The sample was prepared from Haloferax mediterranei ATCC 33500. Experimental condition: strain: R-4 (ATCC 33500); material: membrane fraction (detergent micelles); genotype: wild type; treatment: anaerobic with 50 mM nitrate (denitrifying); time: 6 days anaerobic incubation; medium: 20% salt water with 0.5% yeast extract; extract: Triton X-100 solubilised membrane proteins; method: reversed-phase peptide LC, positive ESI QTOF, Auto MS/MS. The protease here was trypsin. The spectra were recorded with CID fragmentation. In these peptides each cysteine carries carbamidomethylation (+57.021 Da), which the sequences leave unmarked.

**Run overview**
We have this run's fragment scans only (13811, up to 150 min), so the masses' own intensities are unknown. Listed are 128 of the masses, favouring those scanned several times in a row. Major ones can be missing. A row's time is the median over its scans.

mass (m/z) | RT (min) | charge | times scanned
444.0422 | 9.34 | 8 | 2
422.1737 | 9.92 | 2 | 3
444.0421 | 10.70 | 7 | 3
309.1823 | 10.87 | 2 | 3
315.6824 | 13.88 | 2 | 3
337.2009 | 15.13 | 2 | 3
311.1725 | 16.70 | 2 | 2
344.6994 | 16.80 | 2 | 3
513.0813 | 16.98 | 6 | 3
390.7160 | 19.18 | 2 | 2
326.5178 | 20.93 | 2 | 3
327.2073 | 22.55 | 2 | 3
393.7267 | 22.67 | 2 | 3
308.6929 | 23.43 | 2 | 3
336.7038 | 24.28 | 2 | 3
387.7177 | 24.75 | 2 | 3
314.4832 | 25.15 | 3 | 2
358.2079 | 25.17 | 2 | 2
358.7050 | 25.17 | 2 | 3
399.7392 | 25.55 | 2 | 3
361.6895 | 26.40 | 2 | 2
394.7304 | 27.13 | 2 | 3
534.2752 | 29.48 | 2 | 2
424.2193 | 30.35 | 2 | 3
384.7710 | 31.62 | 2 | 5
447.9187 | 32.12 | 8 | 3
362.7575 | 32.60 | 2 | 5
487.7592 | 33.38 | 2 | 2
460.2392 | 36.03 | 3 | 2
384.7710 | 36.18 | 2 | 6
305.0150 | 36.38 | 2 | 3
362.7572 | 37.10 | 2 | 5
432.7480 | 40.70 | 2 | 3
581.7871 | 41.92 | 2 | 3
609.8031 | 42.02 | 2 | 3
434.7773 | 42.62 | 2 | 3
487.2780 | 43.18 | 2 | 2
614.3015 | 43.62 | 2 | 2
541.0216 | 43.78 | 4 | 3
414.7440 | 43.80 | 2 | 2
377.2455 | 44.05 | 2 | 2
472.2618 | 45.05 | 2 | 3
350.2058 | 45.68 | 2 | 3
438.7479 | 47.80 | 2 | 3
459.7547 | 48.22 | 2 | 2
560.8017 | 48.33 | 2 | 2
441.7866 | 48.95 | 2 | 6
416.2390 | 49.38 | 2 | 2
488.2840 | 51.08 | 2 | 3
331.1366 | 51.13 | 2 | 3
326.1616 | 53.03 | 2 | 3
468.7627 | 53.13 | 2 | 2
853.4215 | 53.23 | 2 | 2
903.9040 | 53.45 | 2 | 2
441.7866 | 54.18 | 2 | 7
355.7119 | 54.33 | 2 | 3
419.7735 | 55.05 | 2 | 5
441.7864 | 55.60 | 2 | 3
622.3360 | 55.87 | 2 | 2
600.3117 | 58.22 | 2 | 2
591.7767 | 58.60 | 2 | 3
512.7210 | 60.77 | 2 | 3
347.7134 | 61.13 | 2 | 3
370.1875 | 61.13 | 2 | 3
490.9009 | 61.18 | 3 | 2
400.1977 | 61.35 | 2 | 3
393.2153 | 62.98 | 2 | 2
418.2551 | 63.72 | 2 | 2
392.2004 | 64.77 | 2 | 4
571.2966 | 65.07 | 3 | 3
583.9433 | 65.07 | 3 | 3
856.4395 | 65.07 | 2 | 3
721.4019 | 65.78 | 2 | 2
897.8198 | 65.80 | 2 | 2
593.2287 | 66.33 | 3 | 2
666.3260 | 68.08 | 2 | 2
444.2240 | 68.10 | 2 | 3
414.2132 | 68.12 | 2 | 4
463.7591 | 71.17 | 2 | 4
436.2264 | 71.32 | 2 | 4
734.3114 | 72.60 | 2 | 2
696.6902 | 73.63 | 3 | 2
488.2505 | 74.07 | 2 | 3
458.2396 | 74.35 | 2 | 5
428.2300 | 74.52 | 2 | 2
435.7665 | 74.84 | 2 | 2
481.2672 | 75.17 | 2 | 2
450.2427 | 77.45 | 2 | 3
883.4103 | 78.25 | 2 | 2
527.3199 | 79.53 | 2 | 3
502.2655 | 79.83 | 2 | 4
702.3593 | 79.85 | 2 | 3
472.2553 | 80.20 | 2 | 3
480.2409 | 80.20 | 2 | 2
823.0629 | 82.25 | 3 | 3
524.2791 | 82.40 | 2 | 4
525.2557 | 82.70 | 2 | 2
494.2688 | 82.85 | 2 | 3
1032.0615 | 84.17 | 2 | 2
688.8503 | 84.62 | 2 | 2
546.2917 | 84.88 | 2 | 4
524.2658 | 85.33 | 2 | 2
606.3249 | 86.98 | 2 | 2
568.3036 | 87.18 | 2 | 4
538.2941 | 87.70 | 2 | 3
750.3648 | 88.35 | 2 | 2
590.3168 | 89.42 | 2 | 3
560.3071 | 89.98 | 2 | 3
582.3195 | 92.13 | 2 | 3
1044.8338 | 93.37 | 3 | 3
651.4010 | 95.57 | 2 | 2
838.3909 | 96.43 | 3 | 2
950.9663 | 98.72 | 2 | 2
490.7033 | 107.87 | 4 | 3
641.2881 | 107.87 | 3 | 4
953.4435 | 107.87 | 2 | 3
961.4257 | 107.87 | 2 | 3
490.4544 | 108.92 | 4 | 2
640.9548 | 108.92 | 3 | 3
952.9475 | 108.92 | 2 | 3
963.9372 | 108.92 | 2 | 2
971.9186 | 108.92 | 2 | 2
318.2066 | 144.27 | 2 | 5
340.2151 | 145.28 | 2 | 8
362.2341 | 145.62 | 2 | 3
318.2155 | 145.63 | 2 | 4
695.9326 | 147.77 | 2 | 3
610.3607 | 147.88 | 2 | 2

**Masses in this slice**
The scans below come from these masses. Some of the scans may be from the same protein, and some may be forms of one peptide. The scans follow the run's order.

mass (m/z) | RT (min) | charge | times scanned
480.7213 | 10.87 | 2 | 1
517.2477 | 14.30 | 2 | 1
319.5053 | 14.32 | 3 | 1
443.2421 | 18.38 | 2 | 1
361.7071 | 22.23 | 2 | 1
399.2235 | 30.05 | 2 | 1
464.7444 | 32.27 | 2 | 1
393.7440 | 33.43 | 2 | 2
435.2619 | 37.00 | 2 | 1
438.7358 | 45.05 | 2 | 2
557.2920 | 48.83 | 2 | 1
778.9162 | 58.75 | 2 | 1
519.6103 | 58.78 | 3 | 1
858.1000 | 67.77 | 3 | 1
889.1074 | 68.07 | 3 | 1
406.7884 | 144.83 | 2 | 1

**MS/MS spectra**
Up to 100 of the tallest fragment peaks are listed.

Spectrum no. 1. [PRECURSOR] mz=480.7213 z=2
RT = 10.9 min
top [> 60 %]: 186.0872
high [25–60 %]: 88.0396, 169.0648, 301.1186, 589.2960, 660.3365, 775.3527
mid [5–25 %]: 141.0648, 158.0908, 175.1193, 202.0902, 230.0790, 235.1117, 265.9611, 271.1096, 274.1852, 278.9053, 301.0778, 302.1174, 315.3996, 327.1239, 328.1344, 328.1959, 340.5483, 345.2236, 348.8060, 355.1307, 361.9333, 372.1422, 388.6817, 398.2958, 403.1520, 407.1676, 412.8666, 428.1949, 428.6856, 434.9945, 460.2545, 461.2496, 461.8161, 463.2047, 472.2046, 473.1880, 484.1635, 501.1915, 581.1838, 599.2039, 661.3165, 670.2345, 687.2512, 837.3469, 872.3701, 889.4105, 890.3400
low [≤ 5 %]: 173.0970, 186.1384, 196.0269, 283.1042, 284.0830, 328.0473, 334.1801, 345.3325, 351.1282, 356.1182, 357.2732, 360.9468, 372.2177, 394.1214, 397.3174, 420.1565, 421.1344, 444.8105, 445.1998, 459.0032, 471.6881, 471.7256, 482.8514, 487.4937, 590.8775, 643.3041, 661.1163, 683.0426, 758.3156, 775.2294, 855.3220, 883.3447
Rank 1: ANDAEDAVR
ID confidence: near certain
Assignments: 175.1193: y1, 274.1852: y2, 345.2236: y3, 460.2545: y4, 589.2960: y5, 660.3365: y6, 775.3527: y7, 889.4105: y8, 445.1998: y8++, 186.0872: b2, 301.1186: b3, 501.1915: b5, 687.2512: b7, 328.1959: y3-NH3, 643.3041: y6-NH3, 872.3701: y8-NH3, 283.1042: b3-H2O, 284.0830: b3-NH3, 355.1307: b4-NH3, 484.1635: b5-NH3, 599.2039: b6-NH3, 670.2345: b7-NH3, 158.0908: a2, 471.7256: p-H2O++, 472.2046: p-NH3++, 230.0790: int ND, 88.0396: D immonium

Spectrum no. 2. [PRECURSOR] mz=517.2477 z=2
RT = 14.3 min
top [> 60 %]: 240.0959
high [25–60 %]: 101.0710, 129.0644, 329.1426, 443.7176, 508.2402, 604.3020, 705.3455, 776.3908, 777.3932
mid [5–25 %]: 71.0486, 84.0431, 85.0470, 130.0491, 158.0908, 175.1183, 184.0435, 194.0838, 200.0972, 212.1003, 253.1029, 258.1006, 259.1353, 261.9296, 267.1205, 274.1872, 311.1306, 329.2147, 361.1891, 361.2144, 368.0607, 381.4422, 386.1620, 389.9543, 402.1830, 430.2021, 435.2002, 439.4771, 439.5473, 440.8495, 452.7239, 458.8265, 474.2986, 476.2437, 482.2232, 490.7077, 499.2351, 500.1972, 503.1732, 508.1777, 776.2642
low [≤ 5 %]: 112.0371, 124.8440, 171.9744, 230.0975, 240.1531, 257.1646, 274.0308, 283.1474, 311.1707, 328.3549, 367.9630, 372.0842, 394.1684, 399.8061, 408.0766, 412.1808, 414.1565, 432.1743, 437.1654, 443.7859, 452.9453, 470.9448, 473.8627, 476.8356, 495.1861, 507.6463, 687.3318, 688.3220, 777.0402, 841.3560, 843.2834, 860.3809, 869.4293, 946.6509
Rank 1: [+42.0106]-SQATQDSVR
ID confidence: near certain
Assignments: 175.1183: y1, 274.1872: y2, 361.2144: y3, 476.2437: y4, 604.3020: y5, 705.3455: y6, 776.3908: y7, 452.7239: y8++, 130.0491: b1, 329.1426: b3, 158.0908: y1-NH3, 257.1646: y2-NH3, 687.3318: y6-H2O, 688.3220: y6-NH3, 443.7176: y8-H2O++, 240.0959: b2-H2O, 311.1306: b3-H2O, 412.1808: b4-H2O, 841.3560: b8-H2O, 508.2402: p-H2O++, 84.0431: Q-NH3 immonium, 101.0710: Q immonium

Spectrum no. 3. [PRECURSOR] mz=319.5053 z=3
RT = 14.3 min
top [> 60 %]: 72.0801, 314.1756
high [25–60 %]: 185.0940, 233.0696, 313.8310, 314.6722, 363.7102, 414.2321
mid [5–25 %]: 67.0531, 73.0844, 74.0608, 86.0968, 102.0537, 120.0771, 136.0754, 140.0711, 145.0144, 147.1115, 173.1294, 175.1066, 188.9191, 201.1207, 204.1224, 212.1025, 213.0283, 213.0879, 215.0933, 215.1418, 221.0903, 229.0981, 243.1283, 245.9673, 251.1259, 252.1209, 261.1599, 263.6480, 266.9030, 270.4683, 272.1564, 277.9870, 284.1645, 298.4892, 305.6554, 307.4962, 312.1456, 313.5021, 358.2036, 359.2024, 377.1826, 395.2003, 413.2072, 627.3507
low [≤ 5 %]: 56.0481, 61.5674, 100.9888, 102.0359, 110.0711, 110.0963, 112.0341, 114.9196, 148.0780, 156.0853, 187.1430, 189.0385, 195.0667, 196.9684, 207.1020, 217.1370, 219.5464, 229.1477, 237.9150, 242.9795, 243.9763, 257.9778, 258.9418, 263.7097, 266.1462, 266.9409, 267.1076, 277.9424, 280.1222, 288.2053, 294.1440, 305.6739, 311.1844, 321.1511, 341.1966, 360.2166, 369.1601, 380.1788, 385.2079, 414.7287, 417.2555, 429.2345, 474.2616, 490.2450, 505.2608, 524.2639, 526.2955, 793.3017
Rank 1: ETVTIEHK
ID confidence: near certain
Assignments: 147.1115: y1, 74.0608: y1++, 284.1645: y2, 413.2072: y3, 526.2955: y4, 263.6480: y4++, 627.3507: y5, 314.1756: y5++, 363.7102: y6++, 414.2321: y7++, 395.2003: y3-H2O, 213.0879: b2-H2O, 102.0537: a1, 313.5021: p-H2O+++, 313.8310: p-NH3+++, 173.1294: int TV-CO, 201.1207: int TV, 267.1076: int EH, 72.0801: V immonium, 86.0968: L/I immonium, 110.0711: H immonium, 73.0844: V immonium M+1

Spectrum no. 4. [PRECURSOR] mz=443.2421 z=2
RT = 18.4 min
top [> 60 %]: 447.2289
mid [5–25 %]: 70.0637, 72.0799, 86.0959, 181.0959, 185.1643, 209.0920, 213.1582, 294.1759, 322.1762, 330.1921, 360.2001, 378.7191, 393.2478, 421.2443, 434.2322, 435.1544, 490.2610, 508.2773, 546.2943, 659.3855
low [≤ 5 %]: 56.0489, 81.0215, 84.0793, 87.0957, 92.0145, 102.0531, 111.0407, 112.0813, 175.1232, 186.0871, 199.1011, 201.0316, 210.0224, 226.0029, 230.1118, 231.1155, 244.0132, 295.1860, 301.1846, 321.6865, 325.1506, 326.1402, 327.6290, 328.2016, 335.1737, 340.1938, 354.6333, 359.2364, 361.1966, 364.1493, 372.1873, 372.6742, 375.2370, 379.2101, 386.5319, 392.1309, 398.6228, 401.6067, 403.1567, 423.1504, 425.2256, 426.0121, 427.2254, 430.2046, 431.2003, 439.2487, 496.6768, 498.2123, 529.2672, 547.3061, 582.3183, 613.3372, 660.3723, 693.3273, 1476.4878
Rank 1: EPLVSGQR
ID confidence: near certain
Assignments: 360.2001: y3, 447.2289: y4, 546.2943: y5, 659.3855: y6, 330.1921: y6++, 378.7191: y7++, 439.2487: b4, 430.2046: y4-NH3, 529.2672: y5-NH3, 321.6865: y6-NH3++, 209.0920: b2-H2O, 322.1762: b3-H2O, 421.2443: b4-H2O, 508.2773: b5-H2O, 102.0531: a1, 434.2322: p-H2O++, 185.1643: int LV-CO, 186.0871: int GQ, 213.1582: int LV, 372.1873: int VSGQ, 582.3183: int PLVSGQ, 70.0637: P immonium, 72.0799: V immonium, 86.0959: L/I immonium

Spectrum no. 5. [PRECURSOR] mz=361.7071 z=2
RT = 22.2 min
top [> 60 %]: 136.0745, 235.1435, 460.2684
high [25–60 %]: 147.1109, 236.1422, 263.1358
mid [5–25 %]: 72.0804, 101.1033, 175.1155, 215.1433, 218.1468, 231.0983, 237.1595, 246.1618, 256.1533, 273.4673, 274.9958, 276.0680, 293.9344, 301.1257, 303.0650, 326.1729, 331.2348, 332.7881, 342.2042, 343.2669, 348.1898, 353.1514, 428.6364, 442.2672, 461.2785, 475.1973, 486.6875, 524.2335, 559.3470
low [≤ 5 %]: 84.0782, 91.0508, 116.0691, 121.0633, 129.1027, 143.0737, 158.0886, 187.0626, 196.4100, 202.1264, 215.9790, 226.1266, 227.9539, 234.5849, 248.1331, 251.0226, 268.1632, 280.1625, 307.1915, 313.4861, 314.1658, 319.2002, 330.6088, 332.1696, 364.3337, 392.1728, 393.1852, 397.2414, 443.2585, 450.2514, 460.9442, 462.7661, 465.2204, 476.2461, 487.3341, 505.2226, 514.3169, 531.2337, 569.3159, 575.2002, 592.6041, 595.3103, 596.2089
Rank 1: unidentified

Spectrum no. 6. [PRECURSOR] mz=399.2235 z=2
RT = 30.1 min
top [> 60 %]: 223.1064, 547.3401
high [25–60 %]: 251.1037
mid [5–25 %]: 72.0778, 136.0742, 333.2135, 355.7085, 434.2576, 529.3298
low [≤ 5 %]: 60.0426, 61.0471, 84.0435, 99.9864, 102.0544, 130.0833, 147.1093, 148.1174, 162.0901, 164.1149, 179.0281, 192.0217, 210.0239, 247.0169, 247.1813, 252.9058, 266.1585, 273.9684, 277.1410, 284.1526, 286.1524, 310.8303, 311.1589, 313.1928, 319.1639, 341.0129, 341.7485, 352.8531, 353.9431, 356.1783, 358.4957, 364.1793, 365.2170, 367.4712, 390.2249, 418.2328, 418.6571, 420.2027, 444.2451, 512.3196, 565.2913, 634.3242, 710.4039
Rank 1: SYLTSVK
ID confidence: very likely
Assignments: 333.2135: y3, 434.2576: y4, 547.3401: y5, 710.4039: y6, 355.7085: y6++, 251.1037: b2, 529.3298: y5-H2O, 223.1064: a2, 390.2249: p-H2O++, 136.0742: Y immonium

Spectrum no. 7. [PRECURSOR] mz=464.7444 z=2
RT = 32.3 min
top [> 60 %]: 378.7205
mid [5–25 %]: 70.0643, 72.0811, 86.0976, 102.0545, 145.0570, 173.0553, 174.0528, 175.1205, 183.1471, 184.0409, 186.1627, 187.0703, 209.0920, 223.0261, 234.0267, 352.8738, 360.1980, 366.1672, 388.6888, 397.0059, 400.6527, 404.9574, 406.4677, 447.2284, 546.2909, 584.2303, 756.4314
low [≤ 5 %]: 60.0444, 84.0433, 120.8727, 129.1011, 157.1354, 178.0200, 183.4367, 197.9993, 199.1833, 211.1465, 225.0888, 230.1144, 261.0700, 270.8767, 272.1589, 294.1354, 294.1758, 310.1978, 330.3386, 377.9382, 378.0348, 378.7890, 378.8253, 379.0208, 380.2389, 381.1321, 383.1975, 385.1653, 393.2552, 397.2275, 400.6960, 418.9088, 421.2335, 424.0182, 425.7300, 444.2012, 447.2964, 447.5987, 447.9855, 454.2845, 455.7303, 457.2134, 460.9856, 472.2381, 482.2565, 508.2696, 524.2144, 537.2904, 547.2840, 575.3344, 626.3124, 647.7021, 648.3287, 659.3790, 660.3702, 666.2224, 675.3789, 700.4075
Against scan 4, the neutral mass is about 43.00 Da heavier. The peaks in common include scan 4's y3, y4, y5, y6 and y7++. Shifted by that mass: scan 4's b4 to 482.2565.
Rank 1: [+43.0058]-EPLVSGQR
ID confidence: very likely
Assignments: 175.1205: y1, 360.1980: y3, 447.2284: y4, 546.2909: y5, 659.3790: y6, 756.4314: y7, 378.7205: y7++, 173.0553: b1, 383.1975: b3, 482.2565: b4, 626.3124: b6, 60.0444: S immonium, 70.0643: P immonium, 72.0811: V immonium, 84.0433: E-H2O immonium, 86.0976: L/I immonium, 102.0545: E immonium

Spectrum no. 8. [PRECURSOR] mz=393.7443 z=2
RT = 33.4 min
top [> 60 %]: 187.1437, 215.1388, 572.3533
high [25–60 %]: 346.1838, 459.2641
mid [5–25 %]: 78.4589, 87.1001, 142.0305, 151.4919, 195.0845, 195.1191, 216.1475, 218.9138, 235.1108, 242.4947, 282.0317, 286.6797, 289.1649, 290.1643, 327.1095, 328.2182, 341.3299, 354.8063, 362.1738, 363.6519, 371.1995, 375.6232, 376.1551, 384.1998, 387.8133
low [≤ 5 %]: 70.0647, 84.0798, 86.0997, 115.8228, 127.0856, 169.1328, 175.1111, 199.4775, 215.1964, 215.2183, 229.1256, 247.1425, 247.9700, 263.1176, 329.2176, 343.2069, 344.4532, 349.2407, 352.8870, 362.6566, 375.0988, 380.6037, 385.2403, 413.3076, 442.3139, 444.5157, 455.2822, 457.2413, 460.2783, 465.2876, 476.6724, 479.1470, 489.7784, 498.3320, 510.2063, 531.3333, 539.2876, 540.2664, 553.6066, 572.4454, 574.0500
Rank 1: TIIIGGGR
ID confidence: very likely
Assignments: 289.1649: y3, 346.1838: y4, 459.2641: y5, 572.3533: y6, 286.6797: y6++, 215.1388: b2, 328.2182: b3, 498.3320: b5, 187.1437: a2

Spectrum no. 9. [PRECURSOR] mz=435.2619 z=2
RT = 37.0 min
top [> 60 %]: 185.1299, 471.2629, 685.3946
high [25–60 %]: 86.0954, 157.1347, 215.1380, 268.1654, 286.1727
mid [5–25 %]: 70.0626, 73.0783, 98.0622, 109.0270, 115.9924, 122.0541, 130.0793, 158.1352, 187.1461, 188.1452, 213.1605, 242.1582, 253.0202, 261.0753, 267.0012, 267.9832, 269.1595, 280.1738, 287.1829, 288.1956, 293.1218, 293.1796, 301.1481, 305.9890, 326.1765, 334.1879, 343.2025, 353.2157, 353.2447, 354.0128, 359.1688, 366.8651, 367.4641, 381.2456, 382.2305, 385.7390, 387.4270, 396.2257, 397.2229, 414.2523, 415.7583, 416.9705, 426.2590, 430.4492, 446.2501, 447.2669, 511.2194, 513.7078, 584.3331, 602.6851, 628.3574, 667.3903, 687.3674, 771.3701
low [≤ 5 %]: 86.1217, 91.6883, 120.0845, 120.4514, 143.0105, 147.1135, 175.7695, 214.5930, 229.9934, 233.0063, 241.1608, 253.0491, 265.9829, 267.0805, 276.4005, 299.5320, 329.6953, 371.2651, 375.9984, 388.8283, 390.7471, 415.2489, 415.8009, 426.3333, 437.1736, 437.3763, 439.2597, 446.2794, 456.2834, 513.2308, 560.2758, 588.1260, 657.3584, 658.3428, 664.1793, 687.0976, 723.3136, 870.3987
Rank 1: AITIGAPAR
ID confidence: very likely
Assignments: 343.2025: y3, 414.2523: y4, 471.2629: y5, 685.3946: y7, 185.1299: b2, 286.1727: b3, 456.2834: b5, 326.1765: y3-NH3, 397.2229: y4-NH3, 667.3903: y7-H2O, 390.7471: y8-H2O++, 268.1654: b3-H2O, 381.2456: b4-H2O, 157.1347: a2, 426.2590: p-H2O++, 215.1380: int IT, 70.0626: P immonium, 86.0954: L/I immonium

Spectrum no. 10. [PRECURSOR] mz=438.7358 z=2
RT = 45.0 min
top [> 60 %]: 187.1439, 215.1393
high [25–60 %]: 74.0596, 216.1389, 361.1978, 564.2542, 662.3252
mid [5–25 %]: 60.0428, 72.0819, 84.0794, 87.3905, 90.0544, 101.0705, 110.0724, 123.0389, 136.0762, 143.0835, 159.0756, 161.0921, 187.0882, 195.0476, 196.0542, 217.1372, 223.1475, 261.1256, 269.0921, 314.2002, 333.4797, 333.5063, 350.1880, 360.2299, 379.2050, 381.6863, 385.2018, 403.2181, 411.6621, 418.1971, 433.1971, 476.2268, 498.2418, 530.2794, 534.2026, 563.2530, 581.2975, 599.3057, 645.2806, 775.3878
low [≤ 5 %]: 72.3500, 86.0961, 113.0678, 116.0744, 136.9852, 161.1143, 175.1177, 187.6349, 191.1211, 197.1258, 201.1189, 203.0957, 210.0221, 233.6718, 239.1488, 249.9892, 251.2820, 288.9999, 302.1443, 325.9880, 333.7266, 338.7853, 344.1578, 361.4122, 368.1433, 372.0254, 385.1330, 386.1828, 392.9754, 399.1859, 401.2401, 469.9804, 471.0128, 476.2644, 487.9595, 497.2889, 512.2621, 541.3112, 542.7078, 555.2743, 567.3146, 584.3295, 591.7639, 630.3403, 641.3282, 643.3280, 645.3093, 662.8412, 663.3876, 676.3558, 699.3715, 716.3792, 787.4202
Rank 1: TLVSDWR
ID confidence: likely
Next best: VTLSEVSAA - long shot
Assignments (first sequence): 175.1177: y1, 361.1978: y2, 476.2268: y3, 563.2530: y4, 662.3252: y5, 215.1393: b2, 401.2401: b4, 379.2050: y6-H2O++, 197.1258: b2-H2O, 74.0596: a1, 187.1439: a2, 72.0819: V immonium, 86.0961: L/I immonium

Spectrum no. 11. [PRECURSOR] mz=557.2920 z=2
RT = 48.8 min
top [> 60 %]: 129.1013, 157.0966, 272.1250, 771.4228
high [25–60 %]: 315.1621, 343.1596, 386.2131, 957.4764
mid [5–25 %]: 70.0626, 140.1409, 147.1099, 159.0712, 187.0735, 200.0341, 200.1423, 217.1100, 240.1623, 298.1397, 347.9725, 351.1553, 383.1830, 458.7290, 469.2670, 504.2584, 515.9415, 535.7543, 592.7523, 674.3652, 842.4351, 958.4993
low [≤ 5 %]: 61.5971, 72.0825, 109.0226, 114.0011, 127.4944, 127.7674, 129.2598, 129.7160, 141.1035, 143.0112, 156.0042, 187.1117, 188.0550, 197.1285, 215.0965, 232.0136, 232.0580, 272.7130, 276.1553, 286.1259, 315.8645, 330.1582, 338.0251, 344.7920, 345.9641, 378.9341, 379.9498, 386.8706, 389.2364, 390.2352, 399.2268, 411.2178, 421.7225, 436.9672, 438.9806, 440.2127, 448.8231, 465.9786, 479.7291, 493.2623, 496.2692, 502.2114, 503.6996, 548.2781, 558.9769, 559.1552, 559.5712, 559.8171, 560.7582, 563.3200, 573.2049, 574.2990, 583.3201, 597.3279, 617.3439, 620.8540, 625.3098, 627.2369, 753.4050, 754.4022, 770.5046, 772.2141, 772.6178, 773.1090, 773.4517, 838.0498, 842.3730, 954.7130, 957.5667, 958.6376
Rank 1: GVDAPGIDLEK
ID confidence: near certain
Assignments: 147.1099: y1, 276.1553: y2, 389.2364: y3, 504.2584: y4, 617.3439: y5, 674.3652: y6, 771.4228: y7, 386.2131: y7++, 957.4764: y9, 157.0966: b2, 272.1250: b3, 343.1596: b4, 440.2127: b5, 753.4050: y7-H2O, 754.4022: y7-NH3, 129.1013: a2, 315.1621: a4, 548.2781: p-H2O++, 496.2692: int PGIDL, 625.3098: int PGIDLE, 70.0626: P immonium, 72.0825: V immonium

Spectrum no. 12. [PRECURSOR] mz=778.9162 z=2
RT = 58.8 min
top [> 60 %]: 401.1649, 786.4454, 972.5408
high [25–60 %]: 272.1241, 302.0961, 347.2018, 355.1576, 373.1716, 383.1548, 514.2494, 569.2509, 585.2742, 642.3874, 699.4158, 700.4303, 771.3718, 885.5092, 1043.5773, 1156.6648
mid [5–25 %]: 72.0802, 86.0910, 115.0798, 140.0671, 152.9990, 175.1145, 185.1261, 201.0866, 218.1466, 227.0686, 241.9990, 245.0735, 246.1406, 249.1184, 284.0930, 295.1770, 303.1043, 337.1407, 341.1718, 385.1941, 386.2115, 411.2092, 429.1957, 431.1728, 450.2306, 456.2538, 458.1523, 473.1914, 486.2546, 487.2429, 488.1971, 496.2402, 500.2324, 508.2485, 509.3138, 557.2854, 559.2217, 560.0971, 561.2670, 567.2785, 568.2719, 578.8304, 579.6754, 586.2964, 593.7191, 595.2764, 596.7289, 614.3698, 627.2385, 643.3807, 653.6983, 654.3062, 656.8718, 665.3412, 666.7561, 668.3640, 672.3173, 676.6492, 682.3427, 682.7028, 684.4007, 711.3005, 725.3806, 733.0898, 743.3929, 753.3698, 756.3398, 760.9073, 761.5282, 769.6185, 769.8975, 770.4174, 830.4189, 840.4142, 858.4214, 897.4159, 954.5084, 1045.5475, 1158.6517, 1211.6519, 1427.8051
Rank 1: EDGVIASVSGPVVTAR
ID confidence: near certain
Assignments: 175.1145: y1, 347.2018: y3, 642.3874: y6, 699.4158: y7, 786.4454: y8, 885.5092: y9, 972.5408: y10, 1043.5773: y11, 1156.6648: y12, 578.8304: y12++, 656.8718: y14++, 245.0735: b2, 302.0961: b3, 401.1649: b4, 514.2494: b5, 585.2742: b6, 672.3173: b7, 771.3718: b8, 858.4214: b9, 227.0686: b2-H2O, 383.1548: b4-H2O, 496.2402: b5-H2O, 567.2785: b6-H2O, 654.3062: b7-H2O, 753.3698: b8-H2O, 840.4142: b9-H2O, 897.4159: b10-H2O, 373.1716: a4, 486.2546: a5, 743.3929: a8, 830.4189: a9, 769.8975: p-H2O++, 185.1261: int IA, 272.1241: int DGV, 72.0802: V immonium

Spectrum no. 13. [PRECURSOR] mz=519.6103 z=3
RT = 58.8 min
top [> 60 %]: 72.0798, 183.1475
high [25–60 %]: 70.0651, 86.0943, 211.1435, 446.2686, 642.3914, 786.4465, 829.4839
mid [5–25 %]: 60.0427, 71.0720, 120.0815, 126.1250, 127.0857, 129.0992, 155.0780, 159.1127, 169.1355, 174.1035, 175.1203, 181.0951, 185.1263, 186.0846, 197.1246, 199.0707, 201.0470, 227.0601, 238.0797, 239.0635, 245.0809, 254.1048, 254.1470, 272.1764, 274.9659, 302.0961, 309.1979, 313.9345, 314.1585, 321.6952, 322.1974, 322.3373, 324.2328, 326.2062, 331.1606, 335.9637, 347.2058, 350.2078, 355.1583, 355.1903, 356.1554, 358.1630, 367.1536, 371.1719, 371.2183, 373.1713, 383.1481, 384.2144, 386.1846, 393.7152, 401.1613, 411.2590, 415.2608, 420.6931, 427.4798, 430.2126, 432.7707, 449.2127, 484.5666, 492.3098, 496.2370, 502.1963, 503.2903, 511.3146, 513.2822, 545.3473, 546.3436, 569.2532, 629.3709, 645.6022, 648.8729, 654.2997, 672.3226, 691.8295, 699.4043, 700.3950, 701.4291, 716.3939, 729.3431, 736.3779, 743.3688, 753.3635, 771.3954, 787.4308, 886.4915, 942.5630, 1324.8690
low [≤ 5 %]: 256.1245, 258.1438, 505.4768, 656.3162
The same neutral mass as scan 12, at another charge and at about the same time. Shared peaks include scan 12's b3, b4, b7, y1, y3, y6, y7 and y8.
Rank 1: EDGVIASVSGPVVTAR
ID confidence: near certain
Assignments: 175.1203: y1, 347.2058: y3, 174.1035: y3++, 446.2686: y4, 545.3473: y5, 642.3914: y6, 321.6952: y6++, 699.4043: y7, 350.2078: y7++, 786.4465: y8, 245.0809: b2, 302.0961: b3, 401.1613: b4, 672.3226: b7, 771.3954: b8, 513.2822: y11-H2O++, 496.2370: b5-H2O, 654.2997: b7-H2O, 753.3635: b8-H2O, 373.1713: a4, 254.1470: int GPV, 258.1438: int ASV, 331.1606: int SVSG, 70.0651: P immonium, 72.0798: V immonium, 86.0943: L/I immonium

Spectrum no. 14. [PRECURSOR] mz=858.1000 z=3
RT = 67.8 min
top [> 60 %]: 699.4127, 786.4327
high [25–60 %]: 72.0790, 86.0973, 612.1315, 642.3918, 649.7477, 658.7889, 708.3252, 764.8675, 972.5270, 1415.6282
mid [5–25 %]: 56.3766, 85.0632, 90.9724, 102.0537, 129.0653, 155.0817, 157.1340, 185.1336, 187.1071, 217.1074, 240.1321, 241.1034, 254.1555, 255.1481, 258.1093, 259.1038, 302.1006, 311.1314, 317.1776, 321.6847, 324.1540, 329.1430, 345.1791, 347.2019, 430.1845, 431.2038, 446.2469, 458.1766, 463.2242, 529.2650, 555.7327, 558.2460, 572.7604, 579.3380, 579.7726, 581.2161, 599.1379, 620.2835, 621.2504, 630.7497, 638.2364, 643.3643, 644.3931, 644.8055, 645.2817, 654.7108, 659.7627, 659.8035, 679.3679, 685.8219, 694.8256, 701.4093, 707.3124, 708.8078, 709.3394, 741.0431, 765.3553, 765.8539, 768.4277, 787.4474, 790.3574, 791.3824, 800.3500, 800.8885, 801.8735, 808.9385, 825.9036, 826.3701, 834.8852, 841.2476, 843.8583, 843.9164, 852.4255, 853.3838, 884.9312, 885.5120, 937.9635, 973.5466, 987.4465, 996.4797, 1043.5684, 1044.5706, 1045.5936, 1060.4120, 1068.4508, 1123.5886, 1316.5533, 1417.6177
Rank 1: [+43.0058]-SQATQDSVREDGVIASVSGPVVTAR
ID confidence: long shot
Assignments: 347.2019: y3, 642.3918: y6, 699.4127: y7, 786.4327: y8, 885.5120: y9, 1043.5684: y11, 259.1038: b2, 708.8078: b13++, 765.3553: b14++, 800.8885: b15++, 768.4277: y8-H2O, 884.9312: b17-H2O++, 852.4255: p-NH3+++, 72.0790: V immonium, 86.0973: L/I immonium, 102.0537: E immonium, 765.8539: b14++ M+1, 1044.5706: y11 M+1

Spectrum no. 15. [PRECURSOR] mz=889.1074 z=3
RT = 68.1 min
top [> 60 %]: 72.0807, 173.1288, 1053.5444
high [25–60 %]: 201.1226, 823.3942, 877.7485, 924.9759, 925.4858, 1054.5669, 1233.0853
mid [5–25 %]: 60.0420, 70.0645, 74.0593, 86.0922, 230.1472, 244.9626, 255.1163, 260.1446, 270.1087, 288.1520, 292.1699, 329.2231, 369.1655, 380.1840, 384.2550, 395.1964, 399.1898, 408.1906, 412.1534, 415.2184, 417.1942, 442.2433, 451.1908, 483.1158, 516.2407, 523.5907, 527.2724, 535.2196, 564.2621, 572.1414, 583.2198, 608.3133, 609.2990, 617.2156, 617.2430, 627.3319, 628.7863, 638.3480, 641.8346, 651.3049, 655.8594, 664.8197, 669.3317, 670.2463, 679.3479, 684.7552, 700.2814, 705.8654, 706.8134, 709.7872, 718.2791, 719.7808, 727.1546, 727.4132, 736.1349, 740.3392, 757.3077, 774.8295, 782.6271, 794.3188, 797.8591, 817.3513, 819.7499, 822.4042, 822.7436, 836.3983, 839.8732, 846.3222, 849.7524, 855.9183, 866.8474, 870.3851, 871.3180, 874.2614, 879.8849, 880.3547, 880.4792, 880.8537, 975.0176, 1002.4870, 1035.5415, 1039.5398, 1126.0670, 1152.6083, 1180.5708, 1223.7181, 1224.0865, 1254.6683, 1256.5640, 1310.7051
Rank 1: TVSEGDEVAPGDVVGTVPETVTIEHK
ID confidence: very likely
Assignments: 74.0593: y1++, 1053.5444: y9, 527.2724: y9++, 1152.6083: y10, 627.3319: y11++, 1310.7051: y12, 924.9759: y18++, 1233.0853: y24++, 201.1226: b2, 288.1520: b3, 417.1942: b4, 718.2791: b7, 817.3513: b8, 1256.5640: b13, 395.1964: y3-H2O, 1035.5415: y9-H2O, 1180.5708: y23-H2O++, 1224.0865: y24-H2O++, 399.1898: b4-H2O, 700.2814: b7-H2O, 870.3851: b9-H2O, 173.1288: a2, 70.0645: P immonium, 72.0807: V immonium, 925.4858: y18++ M+1

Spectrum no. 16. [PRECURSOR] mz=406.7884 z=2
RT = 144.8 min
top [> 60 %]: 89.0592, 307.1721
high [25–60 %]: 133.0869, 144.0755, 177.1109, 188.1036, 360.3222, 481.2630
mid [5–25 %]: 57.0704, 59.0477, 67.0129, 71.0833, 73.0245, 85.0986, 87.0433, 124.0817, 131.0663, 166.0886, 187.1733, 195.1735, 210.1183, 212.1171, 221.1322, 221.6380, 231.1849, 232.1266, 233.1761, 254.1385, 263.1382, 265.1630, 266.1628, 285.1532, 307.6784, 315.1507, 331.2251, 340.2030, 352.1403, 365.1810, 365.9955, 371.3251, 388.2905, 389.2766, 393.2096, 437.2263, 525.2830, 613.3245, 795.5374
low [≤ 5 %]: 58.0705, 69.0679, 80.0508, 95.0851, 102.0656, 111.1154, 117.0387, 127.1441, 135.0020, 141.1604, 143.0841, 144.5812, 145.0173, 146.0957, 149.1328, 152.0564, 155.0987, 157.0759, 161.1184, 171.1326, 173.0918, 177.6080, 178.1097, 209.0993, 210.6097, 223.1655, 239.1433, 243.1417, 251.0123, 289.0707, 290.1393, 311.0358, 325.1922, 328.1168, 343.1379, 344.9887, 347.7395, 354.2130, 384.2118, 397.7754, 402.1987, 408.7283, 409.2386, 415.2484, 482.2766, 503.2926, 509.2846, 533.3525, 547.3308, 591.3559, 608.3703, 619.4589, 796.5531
Rank 1: unidentified

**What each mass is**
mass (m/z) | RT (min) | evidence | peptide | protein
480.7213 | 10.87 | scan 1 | ANDAEDAVR | ptsC
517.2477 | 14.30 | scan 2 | [+42.0106]-SQATQDSVR | atpA
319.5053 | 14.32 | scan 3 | ETVTIEHK | atpA
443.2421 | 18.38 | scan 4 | EPLVSGQR | atpA
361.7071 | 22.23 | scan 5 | unassigned | -
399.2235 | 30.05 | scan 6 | SYLTSVK | ptsC
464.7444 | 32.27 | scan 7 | [+43.0058]-EPLVSGQR | atpA
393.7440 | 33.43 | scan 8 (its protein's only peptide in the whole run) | TIIIGGGR | nhaP (rests on one peptide)
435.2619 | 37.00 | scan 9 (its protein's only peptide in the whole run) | AITIGAPAR | SRPBCC family protein (I3R1U7) (rests on one peptide)
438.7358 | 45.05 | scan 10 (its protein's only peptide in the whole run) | TLVSDWR (uncertain) | DUF7847 domain-containing protein (I3R6M9), if the peptide is right (rests on one peptide)
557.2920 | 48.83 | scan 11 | GVDAPGIDLEK | atpA
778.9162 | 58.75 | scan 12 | EDGVIASVSGPVVTAR | atpA
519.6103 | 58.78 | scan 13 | EDGVIASVSGPVVTAR | atpA
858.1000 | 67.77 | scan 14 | [+43.0058]-SQATQDSVREDGVIASVSGPVVTAR (only a guess) | atpA, if the peptide is right
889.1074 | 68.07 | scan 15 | TVSEGDEVAPGDVVGTVPETVTIEHK | atpA
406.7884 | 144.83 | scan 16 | unassigned | -

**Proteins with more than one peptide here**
- Scans 1 and 6: 2 peptides of Sugar phosphotransferase (ptsC, I3R4W0). These scans cover residues 2-17 of its 375 residues.
- Scans 2, 3, 4, 7, 11, 12, 13 and 15: 6 peptides of A-type ATP synthase subunit A (atpA, I3R1D1). These scans cover residues 2-26, 114-124, 131-156 and 213-220 of its 586 residues. Scan 14 may belong here too.